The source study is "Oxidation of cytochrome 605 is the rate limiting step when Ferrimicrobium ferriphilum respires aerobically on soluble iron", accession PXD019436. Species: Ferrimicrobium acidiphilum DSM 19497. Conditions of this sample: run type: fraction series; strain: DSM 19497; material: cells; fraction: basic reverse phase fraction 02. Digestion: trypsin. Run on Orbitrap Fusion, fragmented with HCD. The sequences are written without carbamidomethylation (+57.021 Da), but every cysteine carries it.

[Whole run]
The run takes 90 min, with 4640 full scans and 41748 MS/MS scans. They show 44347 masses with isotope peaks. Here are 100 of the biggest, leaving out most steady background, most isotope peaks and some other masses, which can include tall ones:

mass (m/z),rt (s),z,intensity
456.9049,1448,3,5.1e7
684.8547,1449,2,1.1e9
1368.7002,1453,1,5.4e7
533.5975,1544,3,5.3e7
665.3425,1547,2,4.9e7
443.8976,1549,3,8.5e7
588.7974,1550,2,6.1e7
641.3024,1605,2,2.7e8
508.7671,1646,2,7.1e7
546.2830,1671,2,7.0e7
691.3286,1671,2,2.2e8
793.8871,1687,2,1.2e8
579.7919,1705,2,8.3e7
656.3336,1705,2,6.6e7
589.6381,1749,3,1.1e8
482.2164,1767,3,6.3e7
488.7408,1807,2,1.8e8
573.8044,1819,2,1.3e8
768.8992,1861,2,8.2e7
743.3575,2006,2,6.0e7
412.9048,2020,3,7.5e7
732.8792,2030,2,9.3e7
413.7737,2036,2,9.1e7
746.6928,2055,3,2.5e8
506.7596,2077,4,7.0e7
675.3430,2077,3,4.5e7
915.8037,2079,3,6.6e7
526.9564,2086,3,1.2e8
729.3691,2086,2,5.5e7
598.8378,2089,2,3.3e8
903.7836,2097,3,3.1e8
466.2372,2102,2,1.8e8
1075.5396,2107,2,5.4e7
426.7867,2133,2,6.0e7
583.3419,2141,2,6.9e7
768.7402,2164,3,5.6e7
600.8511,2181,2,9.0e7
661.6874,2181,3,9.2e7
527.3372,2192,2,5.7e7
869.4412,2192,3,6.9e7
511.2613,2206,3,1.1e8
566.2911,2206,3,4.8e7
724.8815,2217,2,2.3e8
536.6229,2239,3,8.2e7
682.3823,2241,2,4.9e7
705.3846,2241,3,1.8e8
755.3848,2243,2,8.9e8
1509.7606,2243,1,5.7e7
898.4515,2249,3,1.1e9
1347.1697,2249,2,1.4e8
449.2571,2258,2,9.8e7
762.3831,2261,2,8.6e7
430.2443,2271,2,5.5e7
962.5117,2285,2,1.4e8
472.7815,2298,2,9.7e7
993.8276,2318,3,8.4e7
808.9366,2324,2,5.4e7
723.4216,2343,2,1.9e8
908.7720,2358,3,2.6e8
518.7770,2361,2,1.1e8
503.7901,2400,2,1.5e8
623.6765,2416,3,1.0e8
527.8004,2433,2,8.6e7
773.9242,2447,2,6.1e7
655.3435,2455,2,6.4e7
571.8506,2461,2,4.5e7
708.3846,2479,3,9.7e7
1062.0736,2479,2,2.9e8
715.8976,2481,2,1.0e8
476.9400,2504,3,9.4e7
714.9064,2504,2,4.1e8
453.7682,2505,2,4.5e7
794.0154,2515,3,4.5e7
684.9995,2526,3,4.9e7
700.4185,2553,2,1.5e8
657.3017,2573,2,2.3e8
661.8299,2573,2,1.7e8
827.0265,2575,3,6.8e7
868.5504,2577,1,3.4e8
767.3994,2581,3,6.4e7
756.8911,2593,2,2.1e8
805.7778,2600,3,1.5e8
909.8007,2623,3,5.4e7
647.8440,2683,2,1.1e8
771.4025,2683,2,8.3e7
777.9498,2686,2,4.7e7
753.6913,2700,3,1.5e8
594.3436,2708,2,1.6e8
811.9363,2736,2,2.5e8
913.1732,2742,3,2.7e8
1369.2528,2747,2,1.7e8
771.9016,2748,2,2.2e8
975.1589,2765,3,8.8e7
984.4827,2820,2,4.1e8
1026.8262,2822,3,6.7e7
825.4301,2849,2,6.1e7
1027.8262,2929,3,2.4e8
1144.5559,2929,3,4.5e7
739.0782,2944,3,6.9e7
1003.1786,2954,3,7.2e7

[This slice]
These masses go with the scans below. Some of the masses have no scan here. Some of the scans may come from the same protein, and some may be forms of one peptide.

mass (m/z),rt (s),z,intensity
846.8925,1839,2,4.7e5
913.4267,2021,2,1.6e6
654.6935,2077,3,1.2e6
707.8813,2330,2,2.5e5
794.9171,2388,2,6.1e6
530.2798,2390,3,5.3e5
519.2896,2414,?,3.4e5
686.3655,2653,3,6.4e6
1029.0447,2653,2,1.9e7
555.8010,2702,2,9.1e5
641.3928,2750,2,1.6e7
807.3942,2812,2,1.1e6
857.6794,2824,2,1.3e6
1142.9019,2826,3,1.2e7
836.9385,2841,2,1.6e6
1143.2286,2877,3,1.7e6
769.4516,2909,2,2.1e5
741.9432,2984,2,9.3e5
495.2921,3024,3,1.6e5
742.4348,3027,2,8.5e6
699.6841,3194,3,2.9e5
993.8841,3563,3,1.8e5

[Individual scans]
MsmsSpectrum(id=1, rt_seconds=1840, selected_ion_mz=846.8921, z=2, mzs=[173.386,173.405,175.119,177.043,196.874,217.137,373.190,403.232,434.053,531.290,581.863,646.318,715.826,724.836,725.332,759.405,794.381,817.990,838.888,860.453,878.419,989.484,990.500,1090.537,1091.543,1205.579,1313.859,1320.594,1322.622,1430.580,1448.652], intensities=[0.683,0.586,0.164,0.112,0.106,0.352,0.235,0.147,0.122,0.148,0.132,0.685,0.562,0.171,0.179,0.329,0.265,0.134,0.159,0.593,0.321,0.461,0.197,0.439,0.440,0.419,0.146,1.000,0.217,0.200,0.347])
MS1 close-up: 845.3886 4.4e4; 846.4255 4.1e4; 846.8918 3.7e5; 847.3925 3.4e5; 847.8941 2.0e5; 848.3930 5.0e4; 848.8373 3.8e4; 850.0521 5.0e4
Likeliest peptide: MLQDDTETIDQVER [99%]
From: L-glutamate gamma-semialdehyde dehydrogenase (rocA1, A0A0D8FXG3)
Fragment assignments: 175.119 [y(1)] | 217.137 [a(2)] | 373.190 [b(3)] | 403.232 [y(3)] | 531.290 [y(4)] | 646.318 [y(5)] | 715.826 [y(12)-H2O++] | 724.836 [y(12)++] | 725.332 [y(12)++ M+1] | 759.405 [y(6)] | 860.453 [y(7)] | 989.484 [y(8)] | 1090.537 [y(9)] | 1091.543 [y(9) M+1] | 1205.579 [y(10)] | 1320.594 [y(11)] | 1448.652 [y(12)]

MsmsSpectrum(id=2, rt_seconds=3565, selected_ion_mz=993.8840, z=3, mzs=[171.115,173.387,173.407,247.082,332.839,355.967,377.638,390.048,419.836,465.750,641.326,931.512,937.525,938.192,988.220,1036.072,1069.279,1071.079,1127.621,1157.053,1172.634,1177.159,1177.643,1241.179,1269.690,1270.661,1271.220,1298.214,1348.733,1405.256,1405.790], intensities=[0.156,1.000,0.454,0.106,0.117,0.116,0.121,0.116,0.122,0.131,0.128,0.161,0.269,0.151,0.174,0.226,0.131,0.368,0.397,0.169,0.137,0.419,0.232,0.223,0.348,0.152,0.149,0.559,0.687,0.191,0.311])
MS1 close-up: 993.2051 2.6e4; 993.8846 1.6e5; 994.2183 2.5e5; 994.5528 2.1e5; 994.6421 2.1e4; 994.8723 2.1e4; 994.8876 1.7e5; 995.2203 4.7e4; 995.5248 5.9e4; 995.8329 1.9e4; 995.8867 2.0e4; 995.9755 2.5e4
Likeliest peptide: AVLTGGQVIAEEVGLKLENATLDLLGEAR [90%]
From: Chaperonin GroEL (groEL2, A0A0D8FX83)
Fragment assignments: 171.115 [b(2)] | 988.220 [precursor-NH3+++] | 1071.079 [y(20)++] | 1127.621 [y(21)++] | 1172.634 [y(11)] | 1177.159 [y(22)++] | 1241.179 [y(23)++] | 1269.690 [y(24)++] | 1298.214 [y(25)++] | 1348.733 [y(26)++] | 1405.256 [y(27)++]

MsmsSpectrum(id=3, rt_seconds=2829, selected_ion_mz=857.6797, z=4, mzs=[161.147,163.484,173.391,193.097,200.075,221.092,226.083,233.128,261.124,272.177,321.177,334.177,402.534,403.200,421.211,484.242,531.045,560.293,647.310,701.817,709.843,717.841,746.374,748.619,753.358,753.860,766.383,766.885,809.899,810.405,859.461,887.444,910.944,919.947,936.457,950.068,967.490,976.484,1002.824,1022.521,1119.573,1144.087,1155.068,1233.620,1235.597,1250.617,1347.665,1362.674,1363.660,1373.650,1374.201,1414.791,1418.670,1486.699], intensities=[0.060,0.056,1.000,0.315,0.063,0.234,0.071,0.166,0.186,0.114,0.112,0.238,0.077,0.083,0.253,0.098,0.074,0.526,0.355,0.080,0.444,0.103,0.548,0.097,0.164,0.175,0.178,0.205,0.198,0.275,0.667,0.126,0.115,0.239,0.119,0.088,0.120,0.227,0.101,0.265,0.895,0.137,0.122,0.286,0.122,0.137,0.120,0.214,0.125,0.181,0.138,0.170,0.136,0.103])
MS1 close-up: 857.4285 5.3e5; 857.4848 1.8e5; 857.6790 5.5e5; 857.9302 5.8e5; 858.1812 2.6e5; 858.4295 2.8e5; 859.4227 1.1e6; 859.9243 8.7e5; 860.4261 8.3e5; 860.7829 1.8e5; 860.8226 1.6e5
Likeliest peptide: GYLSPYFVTNPDRQEAILENPYIVYYSSK with an M+1 precursor [99%]
From: Chaperonin GroEL (groEL2, A0A0D8FX83)
Fragment assignments: 193.097 [a(2)] | 221.092 [b(2)] | 233.128 [int(PY-CO)] | 261.124 [int(PY)] | 321.177 [y(3)] | 334.177 [b(3)] | 403.200 [b(4)-H2O] | 421.211 [b(4)] | 484.242 [y(4)] | 560.293 [y(9)++] | 647.310 [y(5)] | 746.374 [y(6)] | 859.461 [y(7)] | 910.944 [b(16)-H2O++] | 919.947 [b(16)++] | 967.490 [b(17)-H2O++] | 976.484 [b(17)++] | 1002.824 [y(25)+++] | 1022.521 [y(8)] | 1119.573 [y(9)] | 1233.620 [y(10)] | 1250.617 [y(21)++] | 1362.674 [y(11)]

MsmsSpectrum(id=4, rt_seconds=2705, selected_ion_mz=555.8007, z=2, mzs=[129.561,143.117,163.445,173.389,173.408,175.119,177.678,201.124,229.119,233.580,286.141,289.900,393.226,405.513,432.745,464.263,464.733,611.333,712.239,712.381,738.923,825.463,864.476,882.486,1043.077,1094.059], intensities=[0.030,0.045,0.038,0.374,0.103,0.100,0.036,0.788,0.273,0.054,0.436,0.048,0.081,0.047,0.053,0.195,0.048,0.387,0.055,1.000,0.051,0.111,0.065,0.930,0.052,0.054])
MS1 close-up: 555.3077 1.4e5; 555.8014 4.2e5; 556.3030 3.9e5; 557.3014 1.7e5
Likeliest peptide: DLGLTFAAFR [99%]
From: L-glutamate gamma-semialdehyde dehydrogenase (rocA1, A0A0D8FXG3)
Fragment assignments: 175.119 [y(1)] | 201.124 [a(2)] | 229.119 [b(2)] | 286.141 [b(3)] | 393.226 [y(3)] | 432.745 [y(8)-H2O++] | 464.263 [y(4)] | 611.333 [y(5)] | 712.381 [y(6)] | 825.463 [y(7)] | 864.476 [y(8)-H2O] | 882.486 [y(8)]

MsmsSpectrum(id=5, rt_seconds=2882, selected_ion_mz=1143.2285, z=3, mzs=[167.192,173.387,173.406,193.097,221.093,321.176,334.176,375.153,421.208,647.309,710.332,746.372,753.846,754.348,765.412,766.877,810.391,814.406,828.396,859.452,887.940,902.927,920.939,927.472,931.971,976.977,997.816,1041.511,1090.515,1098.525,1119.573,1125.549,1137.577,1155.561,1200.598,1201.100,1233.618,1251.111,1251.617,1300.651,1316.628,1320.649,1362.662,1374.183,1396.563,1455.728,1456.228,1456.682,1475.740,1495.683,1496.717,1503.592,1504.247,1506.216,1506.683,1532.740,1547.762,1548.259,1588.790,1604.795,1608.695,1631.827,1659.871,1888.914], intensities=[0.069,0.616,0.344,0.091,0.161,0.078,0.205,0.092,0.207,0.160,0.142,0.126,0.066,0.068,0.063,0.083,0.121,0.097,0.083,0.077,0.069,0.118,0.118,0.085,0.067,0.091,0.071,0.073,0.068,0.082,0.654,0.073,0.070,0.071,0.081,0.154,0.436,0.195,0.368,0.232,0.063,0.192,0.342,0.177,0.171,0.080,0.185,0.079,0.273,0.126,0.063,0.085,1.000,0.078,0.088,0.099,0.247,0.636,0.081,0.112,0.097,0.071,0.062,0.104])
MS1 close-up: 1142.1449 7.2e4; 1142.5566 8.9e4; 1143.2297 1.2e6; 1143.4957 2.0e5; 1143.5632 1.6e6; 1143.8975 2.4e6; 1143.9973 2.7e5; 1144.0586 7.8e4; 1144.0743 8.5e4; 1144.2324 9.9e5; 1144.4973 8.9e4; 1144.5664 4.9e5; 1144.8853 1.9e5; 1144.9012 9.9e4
Likeliest peptide: GYLSPYFVTNPDRQ[+0.9840]EAILENPYIVYYSSK [50%]; else GYLSPYFVTN[+0.9840]PDRQEAILENPYIVYYSSK [45%]
The doubt is over which residue is modified.
From: Chaperonin GroEL (groEL2, A0A0D8FX83)
Fragment assignments under the best match: 193.097 [a(2)] | 221.093 [b(2)] | 321.176 [y(3)] | 334.176 [b(3)] | 421.208 [b(4)] | 647.309 [y(5)] | 746.372 [y(6)] | 810.391 [b(7)-H2O] | 828.396 [b(7)] | 859.452 [y(7)] | 927.472 [b(8)] | 976.977 [b(17)++] | 1119.573 [y(9)] | 1200.598 [y(20)++] | 1201.100 [y(20)++ M+1] | 1233.618 [y(10)] | 1251.111 [y(21)++] | 1251.617 [y(21)++ M+1] | 1300.651 [y(22)++] | 1362.662 [y(11)] | 1374.183 [y(23)++] | 1455.728 [y(24)++] | 1456.228 [y(24)++ M+1] | 1475.740 [y(12)] | 1504.247 [y(25)++] | 1547.762 [y(26)++] | 1548.259 [y(26)++ M+1] | 1588.790 [b(27)-H2O++] | 1659.871 [y(14)]

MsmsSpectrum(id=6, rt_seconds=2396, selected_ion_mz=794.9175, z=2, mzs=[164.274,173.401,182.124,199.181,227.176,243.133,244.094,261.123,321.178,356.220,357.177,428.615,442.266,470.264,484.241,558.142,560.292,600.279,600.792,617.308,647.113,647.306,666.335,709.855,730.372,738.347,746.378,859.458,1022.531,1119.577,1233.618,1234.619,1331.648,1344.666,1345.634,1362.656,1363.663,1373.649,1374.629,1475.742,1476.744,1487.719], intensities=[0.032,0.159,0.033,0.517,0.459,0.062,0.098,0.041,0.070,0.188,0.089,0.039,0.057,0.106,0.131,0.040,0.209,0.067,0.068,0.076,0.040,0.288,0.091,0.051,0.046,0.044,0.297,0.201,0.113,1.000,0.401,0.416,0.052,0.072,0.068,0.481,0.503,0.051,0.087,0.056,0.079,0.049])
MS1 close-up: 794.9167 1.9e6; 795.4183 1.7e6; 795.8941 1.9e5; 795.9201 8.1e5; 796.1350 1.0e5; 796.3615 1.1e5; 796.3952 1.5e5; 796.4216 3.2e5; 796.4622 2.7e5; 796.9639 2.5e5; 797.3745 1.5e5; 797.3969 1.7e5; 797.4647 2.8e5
Likeliest peptide: ILENPYIVYYSSK [99%]
From: Chaperonin GroEL (groEL2, A0A0D8FX83)
Fragment assignments: 199.181 [a(2)] | 227.176 [b(2)] | 243.133 [int(LE)] | 244.094 [int(EN)] | 261.123 [int(PY)] | 321.178 [y(3)] | 356.220 [b(3)] | 357.177 [int(LEN)] | 442.266 [a(4)] | 470.264 [b(4)] | 484.241 [y(4)] | 560.292 [y(9)++] | 617.308 [y(10)++] | 647.306 [y(5)] | 730.372 [b(6)] | 746.378 [y(6)] | 859.458 [y(7)] | 1022.531 [y(8)] | 1119.577 [y(9)] | 1233.618 [y(10)] | 1234.619 [y(10) M+1] | 1344.666 [y(11)-H2O] | 1345.634 [y(11)-NH3] | 1362.656 [y(11)] | 1363.663 [y(11) M+1] | 1475.742 [y(12)] | 1476.744 [y(12) M+1]

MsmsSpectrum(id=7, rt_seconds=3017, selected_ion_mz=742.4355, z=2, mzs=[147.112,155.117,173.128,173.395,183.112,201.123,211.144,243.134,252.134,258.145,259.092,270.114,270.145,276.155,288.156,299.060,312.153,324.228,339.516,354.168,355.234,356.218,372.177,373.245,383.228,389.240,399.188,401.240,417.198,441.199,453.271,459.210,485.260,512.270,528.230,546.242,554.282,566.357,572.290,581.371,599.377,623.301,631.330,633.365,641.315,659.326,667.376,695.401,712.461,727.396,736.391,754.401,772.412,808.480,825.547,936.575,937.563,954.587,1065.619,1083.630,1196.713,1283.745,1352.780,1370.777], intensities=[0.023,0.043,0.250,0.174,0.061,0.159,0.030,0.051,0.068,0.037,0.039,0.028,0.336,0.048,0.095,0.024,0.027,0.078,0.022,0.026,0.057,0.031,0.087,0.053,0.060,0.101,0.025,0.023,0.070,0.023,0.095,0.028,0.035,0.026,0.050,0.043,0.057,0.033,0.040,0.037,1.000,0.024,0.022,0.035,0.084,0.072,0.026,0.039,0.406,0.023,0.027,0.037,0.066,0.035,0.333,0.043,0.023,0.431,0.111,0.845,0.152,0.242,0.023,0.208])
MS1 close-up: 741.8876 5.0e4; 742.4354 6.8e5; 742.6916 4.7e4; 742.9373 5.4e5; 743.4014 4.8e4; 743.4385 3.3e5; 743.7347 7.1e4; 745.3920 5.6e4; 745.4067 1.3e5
Likeliest peptide: ISSIQ[+0.9840]Q[+0.9840]LLPLLEK [99%]
From: Chaperonin GroEL (groEL2, A0A0D8FX83)
Fragment assignments: 147.112 [y(1)] | 173.128 [a(2)] | 183.112 [b(2)-H2O] | 201.123 [b(2)] | 211.144 [int(LP)] | 243.134 [int(IQ[+0.9840])] | 258.145 [y(2)-H2O] | 259.092 [int(Q[+0.9840]Q[+0.9840])] | 270.145 [b(3)-H2O] | 276.155 [y(2)] | 288.156 [b(3)] | 324.228 [int(LLP)] | 356.218 [int(Q[+0.9840]LL)] | 372.177 [int(IQ[+0.9840]Q[+0.9840])] | 373.245 [a(4)] | 383.228 [b(4)-H2O] | 389.240 [y(3)] | 401.240 [b(4)] | 417.198 [int(SSIQ[+0.9840])] | 453.271 [int(Q[+0.9840]LLP)] | 459.210 [int(SIQ[+0.9840]Q[+0.9840])] | 485.260 [int(IQ[+0.9840]Q[+0.9840]L)] | 512.270 [b(5)-H2O] | 581.371 [y(5)-H2O] | 599.377 [y(5)] | 631.330 [a(6)] | 641.315 [b(6)-H2O] | 659.326 [b(6)] | 712.461 [y(6)] | 754.401 [b(7)-H2O] | 772.412 [b(7)] | 825.547 [y(7)] | 936.575 [y(8)-H2O] | 937.563 [y(8)-NH3] | 954.587 [y(8)] | 1065.619 [y(9)-H2O] | 1083.630 [y(9)] | 1196.713 [y(10)] | 1283.745 [y(11)] | 1352.780 [y(12)-H2O] | 1370.777 [y(12)]

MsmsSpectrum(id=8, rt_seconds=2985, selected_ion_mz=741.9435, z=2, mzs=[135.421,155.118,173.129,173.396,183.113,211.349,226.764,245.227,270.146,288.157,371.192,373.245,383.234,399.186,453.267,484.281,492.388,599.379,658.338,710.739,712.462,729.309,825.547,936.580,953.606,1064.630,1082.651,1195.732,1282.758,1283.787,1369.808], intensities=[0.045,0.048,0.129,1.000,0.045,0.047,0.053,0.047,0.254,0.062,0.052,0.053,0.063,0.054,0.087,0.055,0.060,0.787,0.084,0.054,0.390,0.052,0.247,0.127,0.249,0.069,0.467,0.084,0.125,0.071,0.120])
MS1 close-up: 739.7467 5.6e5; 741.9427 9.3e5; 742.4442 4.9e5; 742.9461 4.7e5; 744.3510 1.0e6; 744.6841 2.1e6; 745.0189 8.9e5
Against scan 7, this peptide measures about 0.98 Da lighter. Shared peaks include that scan's b(3), y(5), y(6) and y(7). Shifted by that mass: that scan's b(6) to 658.338, y(8) to 953.606, y(9) to 1082.651, y(10) to 1195.732, y(11) to 1282.758.
Likeliest peptide: ISSIQ[+0.9840]QLLPLLEK [99%]
From: Chaperonin GroEL (groEL2, A0A0D8FX83)
Fragment assignments: 173.129 [a(2)] | 183.113 [b(2)-H2O] | 270.146 [b(3)-H2O] | 288.157 [b(3)] | 371.192 [int(IQ[+0.9840]Q)] | 383.234 [b(4)-H2O] | 484.281 [int(IQ[+0.9840]QL)] | 599.379 [y(5)] | 658.338 [b(6)] | 712.462 [y(6)] | 825.547 [y(7)] | 936.580 [y(8)-NH3] | 953.606 [y(8)] | 1064.630 [y(9)-H2O] | 1082.651 [y(9)] | 1195.732 [y(10)] | 1282.758 [y(11)] | 1369.808 [y(12)]

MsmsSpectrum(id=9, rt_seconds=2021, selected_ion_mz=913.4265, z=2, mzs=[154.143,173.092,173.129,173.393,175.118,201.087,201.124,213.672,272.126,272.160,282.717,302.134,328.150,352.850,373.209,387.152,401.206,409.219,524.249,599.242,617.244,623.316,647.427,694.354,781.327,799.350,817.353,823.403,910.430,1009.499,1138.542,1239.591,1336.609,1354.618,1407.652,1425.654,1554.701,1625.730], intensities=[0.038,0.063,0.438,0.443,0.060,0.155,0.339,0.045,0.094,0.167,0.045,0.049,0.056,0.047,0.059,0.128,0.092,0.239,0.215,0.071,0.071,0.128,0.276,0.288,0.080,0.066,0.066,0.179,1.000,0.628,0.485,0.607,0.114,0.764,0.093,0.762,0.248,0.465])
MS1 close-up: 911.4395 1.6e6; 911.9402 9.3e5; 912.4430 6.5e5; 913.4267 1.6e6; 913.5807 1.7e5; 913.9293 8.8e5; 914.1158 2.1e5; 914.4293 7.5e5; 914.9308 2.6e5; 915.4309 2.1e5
Likeliest peptide: TVAEADTEVSEAVDYAR [99%]
From: L-glutamate gamma-semialdehyde dehydrogenase (rocA1, A0A0D8FXG3)
Fragment assignments: 173.092 [int(AE-CO)] | 173.129 [a(2)] | 175.118 [y(1)] | 201.087 [int(AE)] | 201.124 [b(2)] | 272.126 [int(AEA)] | 272.160 [b(3)] | 373.209 [a(4)] | 387.152 [int(AEAD)] | 401.206 [b(4)] | 409.219 [y(3)] | 524.249 [y(4)] | 623.316 [y(5)] | 694.354 [y(6)] | 799.350 [b(8)-H2O] | 817.353 [b(8)] | 823.403 [y(7)] | 910.430 [y(8)] | 1009.499 [y(9)] | 1138.542 [y(10)] | 1239.591 [y(11)] | 1336.609 [y(12)-H2O] | 1354.618 [y(12)] | 1407.652 [y(13)-H2O] | 1425.654 [y(13)] | 1554.701 [y(14)] | 1625.730 [y(15)]

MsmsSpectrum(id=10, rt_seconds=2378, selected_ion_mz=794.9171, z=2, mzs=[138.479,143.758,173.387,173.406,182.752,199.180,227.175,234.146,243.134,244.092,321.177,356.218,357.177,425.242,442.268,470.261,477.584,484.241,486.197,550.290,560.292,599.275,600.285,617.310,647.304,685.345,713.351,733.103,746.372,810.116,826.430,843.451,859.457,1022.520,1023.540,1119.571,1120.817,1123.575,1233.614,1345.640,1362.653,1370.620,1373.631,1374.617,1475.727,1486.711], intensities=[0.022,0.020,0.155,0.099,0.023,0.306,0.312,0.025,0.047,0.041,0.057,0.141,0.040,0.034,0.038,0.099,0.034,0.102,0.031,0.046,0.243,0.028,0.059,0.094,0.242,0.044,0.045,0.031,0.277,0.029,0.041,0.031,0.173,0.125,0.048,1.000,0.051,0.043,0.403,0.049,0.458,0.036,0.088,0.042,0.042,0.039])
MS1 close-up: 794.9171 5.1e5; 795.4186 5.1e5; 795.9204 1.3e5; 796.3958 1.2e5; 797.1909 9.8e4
The same precursor as scan 6 and at about the same time. Recurring here: that scan's y(6), y(7), y(8), y(9), y(9)++, y(10), y(10)++ and y(11).
Likeliest peptide: ILENPYIVYYSSK [99%]
From: Chaperonin GroEL (groEL2, A0A0D8FX83)
Fragment assignments: 199.180 [a(2)] | 227.175 [b(2)] | 234.146 [y(2)] | 243.134 [int(LE)] | 244.092 [int(EN)] | 321.177 [y(3)] | 356.218 [b(3)] | 357.177 [int(LEN)] | 442.268 [a(4)] | 470.261 [b(4)] | 484.241 [y(4)] | 550.290 [b(5)-NH3] | 560.292 [y(9)++] | 617.310 [y(10)++] | 647.304 [y(5)] | 713.351 [b(6)-NH3] | 746.372 [y(6)] | 826.430 [b(7)-NH3] | 859.457 [y(7)] | 1022.520 [y(8)] | 1119.571 [y(9)] | 1233.614 [y(10)] | 1345.640 [y(11)-NH3] | 1362.653 [y(11)]

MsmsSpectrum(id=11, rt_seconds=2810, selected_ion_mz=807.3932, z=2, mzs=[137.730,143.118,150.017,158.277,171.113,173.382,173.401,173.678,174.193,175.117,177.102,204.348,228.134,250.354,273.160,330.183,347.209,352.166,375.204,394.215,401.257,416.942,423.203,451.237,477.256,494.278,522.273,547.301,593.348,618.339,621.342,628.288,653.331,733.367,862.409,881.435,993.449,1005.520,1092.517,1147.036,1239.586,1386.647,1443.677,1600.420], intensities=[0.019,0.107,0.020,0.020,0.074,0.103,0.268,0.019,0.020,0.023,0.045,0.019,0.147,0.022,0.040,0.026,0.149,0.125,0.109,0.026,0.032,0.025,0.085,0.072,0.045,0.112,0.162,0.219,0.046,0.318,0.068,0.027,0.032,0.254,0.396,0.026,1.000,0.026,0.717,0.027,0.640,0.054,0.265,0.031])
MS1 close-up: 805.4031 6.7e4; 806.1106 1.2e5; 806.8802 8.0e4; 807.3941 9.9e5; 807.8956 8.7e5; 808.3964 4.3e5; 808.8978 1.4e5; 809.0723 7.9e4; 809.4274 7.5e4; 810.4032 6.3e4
Likeliest peptide: AVGFFVMEDAPFGAR [99%]
From: UDP-N-acetylenolpyruvoylglucosamine reductase (murB, A0A0D8FWK6)
Fragment assignments: 143.118 [a(2)] | 171.113 [b(2)] | 175.117 [y(1)] | 228.134 [b(3)] | 347.209 [a(4)] | 352.166 [int(GFF)] | 375.204 [b(4)] | 394.215 [int(FFV)] | 451.237 [int(VGFF)] | 494.278 [a(5)] | 522.273 [b(5)] | 547.301 [y(5)] | 593.348 [a(6)] | 618.339 [y(6)] | 621.342 [b(6)] | 733.367 [y(7)] | 862.409 [y(8)] | 993.449 [y(9)] | 1092.517 [y(10)] | 1239.586 [y(11)] | 1386.647 [y(12)] | 1443.677 [y(13)]

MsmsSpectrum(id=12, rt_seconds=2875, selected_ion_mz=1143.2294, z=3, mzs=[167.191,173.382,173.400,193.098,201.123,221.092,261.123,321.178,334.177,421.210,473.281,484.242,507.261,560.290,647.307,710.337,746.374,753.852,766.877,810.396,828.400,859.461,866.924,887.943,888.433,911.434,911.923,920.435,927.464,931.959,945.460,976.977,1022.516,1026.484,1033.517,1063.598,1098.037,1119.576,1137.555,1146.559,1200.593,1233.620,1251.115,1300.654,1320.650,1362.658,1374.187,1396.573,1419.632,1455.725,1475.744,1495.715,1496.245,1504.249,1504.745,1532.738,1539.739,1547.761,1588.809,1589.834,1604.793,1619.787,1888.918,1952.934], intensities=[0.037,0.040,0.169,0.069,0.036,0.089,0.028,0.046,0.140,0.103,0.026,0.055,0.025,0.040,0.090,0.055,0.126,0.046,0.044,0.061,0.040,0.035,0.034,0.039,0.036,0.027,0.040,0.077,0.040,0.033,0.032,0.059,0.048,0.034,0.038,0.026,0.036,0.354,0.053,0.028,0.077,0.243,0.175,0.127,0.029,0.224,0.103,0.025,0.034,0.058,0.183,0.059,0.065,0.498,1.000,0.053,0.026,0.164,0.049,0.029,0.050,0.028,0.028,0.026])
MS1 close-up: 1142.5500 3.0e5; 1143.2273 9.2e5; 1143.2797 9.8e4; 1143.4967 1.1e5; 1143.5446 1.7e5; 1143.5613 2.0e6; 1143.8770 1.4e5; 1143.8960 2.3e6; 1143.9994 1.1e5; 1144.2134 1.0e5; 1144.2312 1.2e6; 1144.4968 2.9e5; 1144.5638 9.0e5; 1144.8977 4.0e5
Against scan 6, the neutral mass is about 1838.85 Da heavier. Recurring here: that scan's y(6), y(7), y(8), y(9), y(9)++, y(10), y(11) and y(12).
Likeliest peptide: GYLSPYFVTNPDRQ[+0.9840]EAILENPYIVYYSSK [60%]; else GYLSPYFVTN[+0.9840]PDRQEAILENPYIVYYSSK [30%]
The doubt is over which residue is modified.
From: Chaperonin GroEL (groEL2, A0A0D8FX83)
Fragment assignments under the best match: 193.098 [a(2)] | 201.123 [int(LS)] | 221.092 [b(2)] | 261.123 [int(PY)] | 321.178 [y(3)] | 334.177 [b(3)] | 421.210 [b(4)] | 473.281 [int(PYIV)] | 484.242 [y(4)] | 507.261 [int(PYFV)] | 560.290 [y(9)++] | 647.307 [y(5)] | 746.374 [y(6)] | 828.400 [b(7)] | 859.461 [y(7)] | 911.434 [b(16)-H2O++] | 911.923 [b(16)-NH3++] | 920.435 [b(16)++] | 927.464 [b(8)] | 976.977 [b(17)++] | 1022.516 [y(8)] | 1033.517 [b(18)++] | 1098.037 [b(19)++] | 1119.576 [y(9)] | 1137.555 [precursor-NH3+++] | 1146.559 [b(20)-NH3++] | 1200.593 [y(20)++] | 1233.620 [y(10)] | 1251.115 [y(21)++] | 1300.654 [y(22)++] | 1362.658 [y(11)] | 1374.187 [y(23)++] | 1455.725 [y(24)++] | 1475.744 [y(12)] | 1504.249 [y(25)++] | 1504.745 [y(25)++ M+1] | 1547.761 [y(26)++] | 1952.934 [b(17)]

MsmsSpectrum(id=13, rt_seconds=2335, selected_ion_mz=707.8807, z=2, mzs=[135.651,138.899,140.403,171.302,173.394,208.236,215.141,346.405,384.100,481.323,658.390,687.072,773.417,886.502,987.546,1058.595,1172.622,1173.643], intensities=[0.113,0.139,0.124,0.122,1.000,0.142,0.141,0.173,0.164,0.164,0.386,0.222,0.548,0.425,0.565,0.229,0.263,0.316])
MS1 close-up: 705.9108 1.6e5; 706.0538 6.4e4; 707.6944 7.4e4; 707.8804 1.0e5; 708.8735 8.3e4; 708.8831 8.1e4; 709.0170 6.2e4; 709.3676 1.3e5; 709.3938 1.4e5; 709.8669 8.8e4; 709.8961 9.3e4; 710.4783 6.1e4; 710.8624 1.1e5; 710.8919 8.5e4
Likeliest peptide: LENATLDLLGEAR [99%]
From: Chaperonin GroEL (groEL2, A0A0D8FX83)
Fragment assignments: 215.141 [a(2)] | 658.390 [y(6)] | 773.417 [y(7)] | 886.502 [y(8)] | 987.546 [y(9)] | 1058.595 [y(10)] | 1172.622 [y(11)]

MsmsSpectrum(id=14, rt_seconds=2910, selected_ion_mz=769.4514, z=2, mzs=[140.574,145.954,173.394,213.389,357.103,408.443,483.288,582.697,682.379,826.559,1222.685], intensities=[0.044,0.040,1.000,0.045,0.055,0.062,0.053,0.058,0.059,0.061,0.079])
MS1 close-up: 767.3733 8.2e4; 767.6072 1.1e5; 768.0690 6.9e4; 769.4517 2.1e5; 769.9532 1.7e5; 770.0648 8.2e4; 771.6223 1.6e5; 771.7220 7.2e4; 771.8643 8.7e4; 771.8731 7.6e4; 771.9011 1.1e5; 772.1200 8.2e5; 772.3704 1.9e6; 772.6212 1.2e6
Likeliest peptide: ALQGIGAAIASPTALAL [60%]
From: Putative MFS-type transporter EfpA (efpA, A0A0D8FYE8), if the peptide is right
Fragment assignments: 483.288 [b(5)] | 682.379 [b(8)] | 1222.685 [b(14)]

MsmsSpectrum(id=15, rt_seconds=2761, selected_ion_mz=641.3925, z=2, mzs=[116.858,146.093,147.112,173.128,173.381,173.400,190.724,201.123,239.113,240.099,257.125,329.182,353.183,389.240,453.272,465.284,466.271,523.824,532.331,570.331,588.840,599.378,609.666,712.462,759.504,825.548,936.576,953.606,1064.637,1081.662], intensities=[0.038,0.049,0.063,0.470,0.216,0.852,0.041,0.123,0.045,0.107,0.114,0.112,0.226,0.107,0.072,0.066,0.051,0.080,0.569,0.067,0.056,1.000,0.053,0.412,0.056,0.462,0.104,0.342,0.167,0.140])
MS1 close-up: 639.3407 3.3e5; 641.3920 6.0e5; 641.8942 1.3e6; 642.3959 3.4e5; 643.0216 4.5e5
Compared with scan 8, the neutral mass is about 201.10 Da lighter. Shared peaks include scan 8's y(5), y(6), y(7) and y(8). Shifted by that mass: scan 8's y(11) to 1081.662 (y(9) here).
Likeliest peptide: SIQQLLPLLEK [99%]
From: Chaperonin GroEL (groEL2, A0A0D8FX83)
Fragment assignments: 147.112 [y(1)] | 173.128 [a(2)] | 201.123 [b(2)] | 257.125 [int(QQ)] | 329.182 [b(3)] | 389.240 [y(3)] | 453.272 [int(PLLE)] | 532.331 [y(9)-H2O++] | 570.331 [b(5)] | 599.378 [y(5)] | 712.462 [y(6)] | 825.548 [y(7)] | 936.576 [y(8)-NH3] | 953.606 [y(8)] | 1064.637 [y(9)-NH3] | 1081.662 [y(9)]

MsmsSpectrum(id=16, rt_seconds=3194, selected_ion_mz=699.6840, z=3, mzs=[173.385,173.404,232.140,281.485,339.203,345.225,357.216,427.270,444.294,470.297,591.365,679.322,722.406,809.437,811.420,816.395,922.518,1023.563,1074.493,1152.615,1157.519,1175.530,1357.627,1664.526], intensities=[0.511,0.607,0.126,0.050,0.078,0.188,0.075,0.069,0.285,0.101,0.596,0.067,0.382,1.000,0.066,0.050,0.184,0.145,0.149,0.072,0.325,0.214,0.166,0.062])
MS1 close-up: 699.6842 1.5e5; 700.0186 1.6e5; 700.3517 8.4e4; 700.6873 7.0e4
Likeliest peptide: LGSVLADCEETLSMFVLGR [99%]
From: UDP-N-acetylenolpyruvoylglucosamine reductase (murB, A0A0D8FWK6)
Fragment assignments: 232.140 [y(2)] | 339.203 [b(4)-H2O] | 345.225 [y(3)] | 357.216 [b(4)] | 427.270 [y(4)-NH3] | 444.294 [y(4)] | 470.297 [b(5)] | 591.365 [y(5)] | 722.406 [y(6)] | 809.437 [y(7)] | 816.395 [b(8)] | 922.518 [y(8)] | 1023.563 [y(9)] | 1074.493 [b(10)] | 1152.615 [y(10)] | 1157.519 [b(11)-H2O] | 1175.530 [b(11)] | 1357.627 [b(13)-H2O]

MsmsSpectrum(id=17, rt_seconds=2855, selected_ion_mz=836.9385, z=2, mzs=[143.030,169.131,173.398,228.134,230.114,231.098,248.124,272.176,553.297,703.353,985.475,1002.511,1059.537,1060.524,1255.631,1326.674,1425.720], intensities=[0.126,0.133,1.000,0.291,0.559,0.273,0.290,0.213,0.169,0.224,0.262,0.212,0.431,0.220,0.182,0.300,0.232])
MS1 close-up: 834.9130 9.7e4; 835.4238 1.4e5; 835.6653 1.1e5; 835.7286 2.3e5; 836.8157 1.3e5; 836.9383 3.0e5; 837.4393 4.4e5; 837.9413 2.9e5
Likeliest peptide: WIAFNAGLEGPVAVQT [90%]
From: Chaperonin GroEL (groEL2, A0A0D8FX83)
Fragment assignments: 228.134 [int(VQ)] | 230.114 [y(2)-H2O] | 231.098 [y(2)-NH3] | 248.124 [y(2)] | 272.176 [a(2)] | 703.353 [b(6)] | 985.475 [b(9)-NH3] | 1002.511 [b(9)] | 1059.537 [b(10)] | 1255.631 [b(12)] | 1326.674 [b(13)]

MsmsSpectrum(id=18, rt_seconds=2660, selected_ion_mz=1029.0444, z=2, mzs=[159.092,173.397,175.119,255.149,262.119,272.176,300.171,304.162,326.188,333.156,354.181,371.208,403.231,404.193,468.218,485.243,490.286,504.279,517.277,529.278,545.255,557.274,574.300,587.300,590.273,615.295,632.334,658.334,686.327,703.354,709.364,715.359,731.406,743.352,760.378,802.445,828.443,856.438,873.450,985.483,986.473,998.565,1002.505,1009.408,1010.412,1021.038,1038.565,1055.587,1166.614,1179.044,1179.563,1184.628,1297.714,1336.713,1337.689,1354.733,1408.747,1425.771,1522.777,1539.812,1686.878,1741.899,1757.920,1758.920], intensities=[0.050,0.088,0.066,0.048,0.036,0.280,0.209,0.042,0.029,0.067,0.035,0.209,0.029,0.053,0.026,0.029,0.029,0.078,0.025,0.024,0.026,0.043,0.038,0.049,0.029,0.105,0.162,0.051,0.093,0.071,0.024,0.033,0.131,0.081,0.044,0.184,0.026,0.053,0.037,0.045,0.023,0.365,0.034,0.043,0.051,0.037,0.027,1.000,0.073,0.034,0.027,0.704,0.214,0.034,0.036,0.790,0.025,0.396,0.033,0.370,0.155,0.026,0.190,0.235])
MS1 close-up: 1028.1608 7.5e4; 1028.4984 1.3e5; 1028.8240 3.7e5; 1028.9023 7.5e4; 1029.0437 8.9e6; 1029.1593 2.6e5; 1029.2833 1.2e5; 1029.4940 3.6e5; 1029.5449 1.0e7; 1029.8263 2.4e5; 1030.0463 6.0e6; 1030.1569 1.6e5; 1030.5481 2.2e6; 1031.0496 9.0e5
Against scan 17, the neutral mass is about 384.21 Da heavier. Recurring here: scan 17's b(6) and b(9). Shifted by that mass: that scan's y(2) to 632.334 (y(5) here).
Likeliest peptide: WIAFNAGLEGPVAVQTVER [99%]
From: Chaperonin GroEL (groEL2, A0A0D8FX83)
Fragment assignments: 159.092 [immonium W] | 175.119 [y(1)] | 262.119 [int(FN)] | 272.176 [a(2)] | 300.171 [b(2)] | 304.162 [y(2)] | 333.156 [int(AFN)] | 371.208 [b(3)] | 403.231 [y(3)] | 404.193 [int(AFNA)] | 504.279 [y(4)] | 615.295 [b(5)-NH3] | 632.334 [y(5)] | 686.327 [b(6)-NH3] | 703.354 [b(6)] | 731.406 [y(6)] | 743.352 [b(7)-NH3] | 760.378 [b(7)] | 802.445 [y(7)] | 856.438 [b(8)-NH3] | 985.483 [b(9)-NH3] | 998.565 [y(9)] | 1002.505 [b(9)] | 1038.565 [y(10)-NH3] | 1055.587 [y(10)] | 1166.614 [y(11)-H2O] | 1184.628 [y(11)] | 1297.714 [y(12)] | 1336.713 [y(13)-H2O] | 1354.733 [y(13)] | 1522.777 [y(15)-NH3] | 1539.812 [y(15)] | 1686.878 [y(16)] | 1757.920 [y(17)] | 1758.920 [y(17) M+1]

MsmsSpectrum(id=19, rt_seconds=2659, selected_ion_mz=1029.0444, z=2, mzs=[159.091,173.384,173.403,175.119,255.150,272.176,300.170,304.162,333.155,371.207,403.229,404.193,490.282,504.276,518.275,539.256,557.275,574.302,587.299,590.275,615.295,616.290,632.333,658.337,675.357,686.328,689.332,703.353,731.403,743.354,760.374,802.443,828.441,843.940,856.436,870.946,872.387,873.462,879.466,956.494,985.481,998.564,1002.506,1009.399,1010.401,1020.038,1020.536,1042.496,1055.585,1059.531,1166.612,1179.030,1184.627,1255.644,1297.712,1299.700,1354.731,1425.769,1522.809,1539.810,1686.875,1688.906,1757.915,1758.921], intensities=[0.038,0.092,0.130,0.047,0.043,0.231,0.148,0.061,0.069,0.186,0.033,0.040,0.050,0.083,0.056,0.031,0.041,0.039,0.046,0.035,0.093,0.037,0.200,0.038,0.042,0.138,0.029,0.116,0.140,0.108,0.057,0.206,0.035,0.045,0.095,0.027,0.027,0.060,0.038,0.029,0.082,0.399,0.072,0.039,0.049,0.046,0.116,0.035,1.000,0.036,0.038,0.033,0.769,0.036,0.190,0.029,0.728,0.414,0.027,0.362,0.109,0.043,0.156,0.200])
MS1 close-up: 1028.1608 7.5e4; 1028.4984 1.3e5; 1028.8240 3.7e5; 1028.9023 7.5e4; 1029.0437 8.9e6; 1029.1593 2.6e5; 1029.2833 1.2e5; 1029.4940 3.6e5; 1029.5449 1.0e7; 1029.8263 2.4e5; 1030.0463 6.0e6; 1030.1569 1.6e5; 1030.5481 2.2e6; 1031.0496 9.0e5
Same precursor as scan 18 and at about the same time. Recurring here: that scan's y(9), y(10), y(11), y(12), y(13), y(15), y(16) and y(17).
Likeliest peptide: WIAFNAGLEGPVAVQTVER [99%]
From: Chaperonin GroEL (groEL2, A0A0D8FX83)
Fragment assignments: 159.091 [immonium W] | 175.119 [y(1)] | 272.176 [a(2)] | 300.170 [b(2)] | 304.162 [y(2)] | 333.155 [int(AFN)] | 371.207 [b(3)] | 403.229 [y(3)] | 404.193 [int(AFNA)] | 490.282 [a(4)] | 504.276 [y(4)] | 518.275 [b(4)] | 615.295 [b(5)-NH3] | 632.333 [y(5)] | 675.357 [a(6)] | 686.328 [b(6)-NH3] | 703.353 [b(6)] | 731.403 [y(6)] | 743.354 [b(7)-NH3] | 760.374 [b(7)] | 802.443 [y(7)] | 843.940 [y(16)++] | 856.436 [b(8)-NH3] | 870.946 [y(17)-NH3++] | 873.462 [b(8)] | 879.466 [y(17)++] | 985.481 [b(9)-NH3] | 998.564 [y(9)] | 1002.506 [b(9)] | 1020.038 [precursor-H2O++] | 1020.536 [precursor-NH3++] | 1042.496 [b(10)-NH3] | 1055.585 [y(10)] | 1059.531 [b(10)] | 1166.612 [y(11)-H2O] | 1184.627 [y(11)] | 1255.644 [b(12)] | 1297.712 [y(12)] | 1354.731 [y(13)] | 1539.810 [y(15)] | 1686.875 [y(16)] | 1757.915 [y(17)] | 1758.921 [y(17) M+1]

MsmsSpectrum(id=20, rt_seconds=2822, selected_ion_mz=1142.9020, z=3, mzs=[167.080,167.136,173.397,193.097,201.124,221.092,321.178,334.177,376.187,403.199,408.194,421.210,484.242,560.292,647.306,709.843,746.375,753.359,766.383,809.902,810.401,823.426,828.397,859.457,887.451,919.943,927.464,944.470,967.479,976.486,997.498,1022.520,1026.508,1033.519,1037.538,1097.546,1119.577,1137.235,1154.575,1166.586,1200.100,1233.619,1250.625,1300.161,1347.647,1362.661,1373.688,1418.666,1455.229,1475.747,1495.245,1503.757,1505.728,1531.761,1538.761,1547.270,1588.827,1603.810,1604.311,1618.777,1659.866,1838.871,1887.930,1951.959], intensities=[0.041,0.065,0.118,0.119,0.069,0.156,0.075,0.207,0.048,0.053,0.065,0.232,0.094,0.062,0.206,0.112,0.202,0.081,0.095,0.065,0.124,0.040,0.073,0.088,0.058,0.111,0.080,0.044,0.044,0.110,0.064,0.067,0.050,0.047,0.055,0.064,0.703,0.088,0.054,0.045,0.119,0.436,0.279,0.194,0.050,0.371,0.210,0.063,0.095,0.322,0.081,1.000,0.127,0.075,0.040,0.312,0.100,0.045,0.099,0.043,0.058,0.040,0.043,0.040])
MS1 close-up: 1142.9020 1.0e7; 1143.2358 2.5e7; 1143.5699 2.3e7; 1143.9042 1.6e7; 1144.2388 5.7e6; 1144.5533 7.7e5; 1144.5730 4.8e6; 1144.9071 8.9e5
Compared with scan 6, the neutral mass is about 1837.86 Da heavier. The peaks in common include scan 6's y(6), y(7), y(8), y(9), y(9)++, y(10), y(11) and y(12).
Likeliest peptide: GYLSPYFVTNPDRQEAILENPYIVYYSSK [99%]
From: Chaperonin GroEL (groEL2, A0A0D8FX83)
Fragment assignments: 193.097 [a(2)] | 201.124 [int(LS)] | 221.092 [b(2)] | 321.178 [y(3)] | 334.177 [b(3)] | 403.199 [b(4)-H2O] | 408.194 [int(PYF)] | 421.210 [b(4)] | 484.242 [y(4)] | 560.292 [y(9)++] | 647.306 [y(5)] | 746.375 [y(6)] | 828.397 [b(7)] | 859.457 [y(7)] | 919.943 [b(16)++] | 927.464 [b(8)] | 967.479 [b(17)-H2O++] | 976.486 [b(17)++] | 1022.520 [y(8)] | 1097.546 [b(19)++] | 1119.577 [y(9)] | 1137.235 [precursor-NH3+++] | 1154.575 [b(20)++] | 1200.100 [y(20)++] | 1233.619 [y(10)] | 1250.625 [y(21)++] | 1300.161 [y(22)++] | 1362.661 [y(11)] | 1373.688 [y(23)++] | 1455.229 [y(24)++] | 1475.747 [y(12)] | 1495.245 [y(25)-NH3++] | 1503.757 [y(25)++] | 1538.761 [y(26)-NH3++] | 1547.270 [y(26)++] | 1588.827 [y(13)] | 1603.810 [y(27)++] | 1604.311 [y(27)++ M+1] | 1659.866 [y(14)] | 1838.871 [b(16)] | 1951.959 [b(17)]

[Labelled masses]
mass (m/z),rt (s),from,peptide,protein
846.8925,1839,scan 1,MLQDDTETIDQVER,rocA1
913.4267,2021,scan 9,TVAEADTEVSEAVDYAR,rocA1
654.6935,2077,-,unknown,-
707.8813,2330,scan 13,LENATLDLLGEAR,groEL2
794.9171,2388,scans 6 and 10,ILENPYIVYYSSK,groEL2
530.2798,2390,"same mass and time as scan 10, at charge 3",ILENPYIVYYSSK,groEL2
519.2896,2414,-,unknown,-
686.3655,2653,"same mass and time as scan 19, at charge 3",WIAFNAGLEGPVAVQTVER,groEL2
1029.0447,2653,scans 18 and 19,WIAFNAGLEGPVAVQTVER,groEL2
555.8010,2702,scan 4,DLGLTFAAFR,rocA1
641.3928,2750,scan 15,SIQQLLPLLEK,groEL2
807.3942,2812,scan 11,AVGFFVMEDAPFGAR,murB
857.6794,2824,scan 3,GYLSPYFVTNPDRQEAILENPYIVYYSSK with an M+1 precursor,groEL2
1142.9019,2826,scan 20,GYLSPYFVTNPDRQEAILENPYIVYYSSK,groEL2
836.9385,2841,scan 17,WIAFNAGLEGPVAVQT,groEL2
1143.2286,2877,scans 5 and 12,GYLSPYFVTNPDRQ[+0.9840]EAILENPYIVYYSSK (site uncertain),groEL2
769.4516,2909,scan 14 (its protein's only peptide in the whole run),ALQGIGAAIASPTALAL (uncertain),"efpA, if the peptide is right (rests on one peptide)"
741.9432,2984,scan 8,ISSIQ[+0.9840]QLLPLLEK,groEL2
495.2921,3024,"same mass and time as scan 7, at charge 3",ISSIQ[+0.9840]Q[+0.9840]LLPLLEK,groEL2
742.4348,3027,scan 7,ISSIQ[+0.9840]Q[+0.9840]LLPLLEK,groEL2
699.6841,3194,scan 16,LGSVLADCEETLSMFVLGR,murB
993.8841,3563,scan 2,AVLTGGQVIAEEVGLKLENATLDLLGEAR,groEL2

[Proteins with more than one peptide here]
- Scans 1, 4 and 9: 3 peptides of L-glutamate gamma-semialdehyde dehydrogenase (rocA1, A0A0D8FXG3). These scans cover residues 1-14, 230-239 and 597-613 of its 1148 residues.
- Scans 2, 3, 5, 6, 7, 8, 10, 12, 13, 15, 17, 18, 19 and 20: 8 peptides of Chaperonin GroEL (groEL2, A0A0D8FX83). These scans cover residues 196-237, 291-319 and 452-470 of its 550 residues.
- Scans 11 and 16: 2 peptides of UDP-N-acetylenolpyruvoylglucosamine reductase (murB, A0A0D8FWK6). These scans cover residues 14-28 and 52-70 of its 306 residues.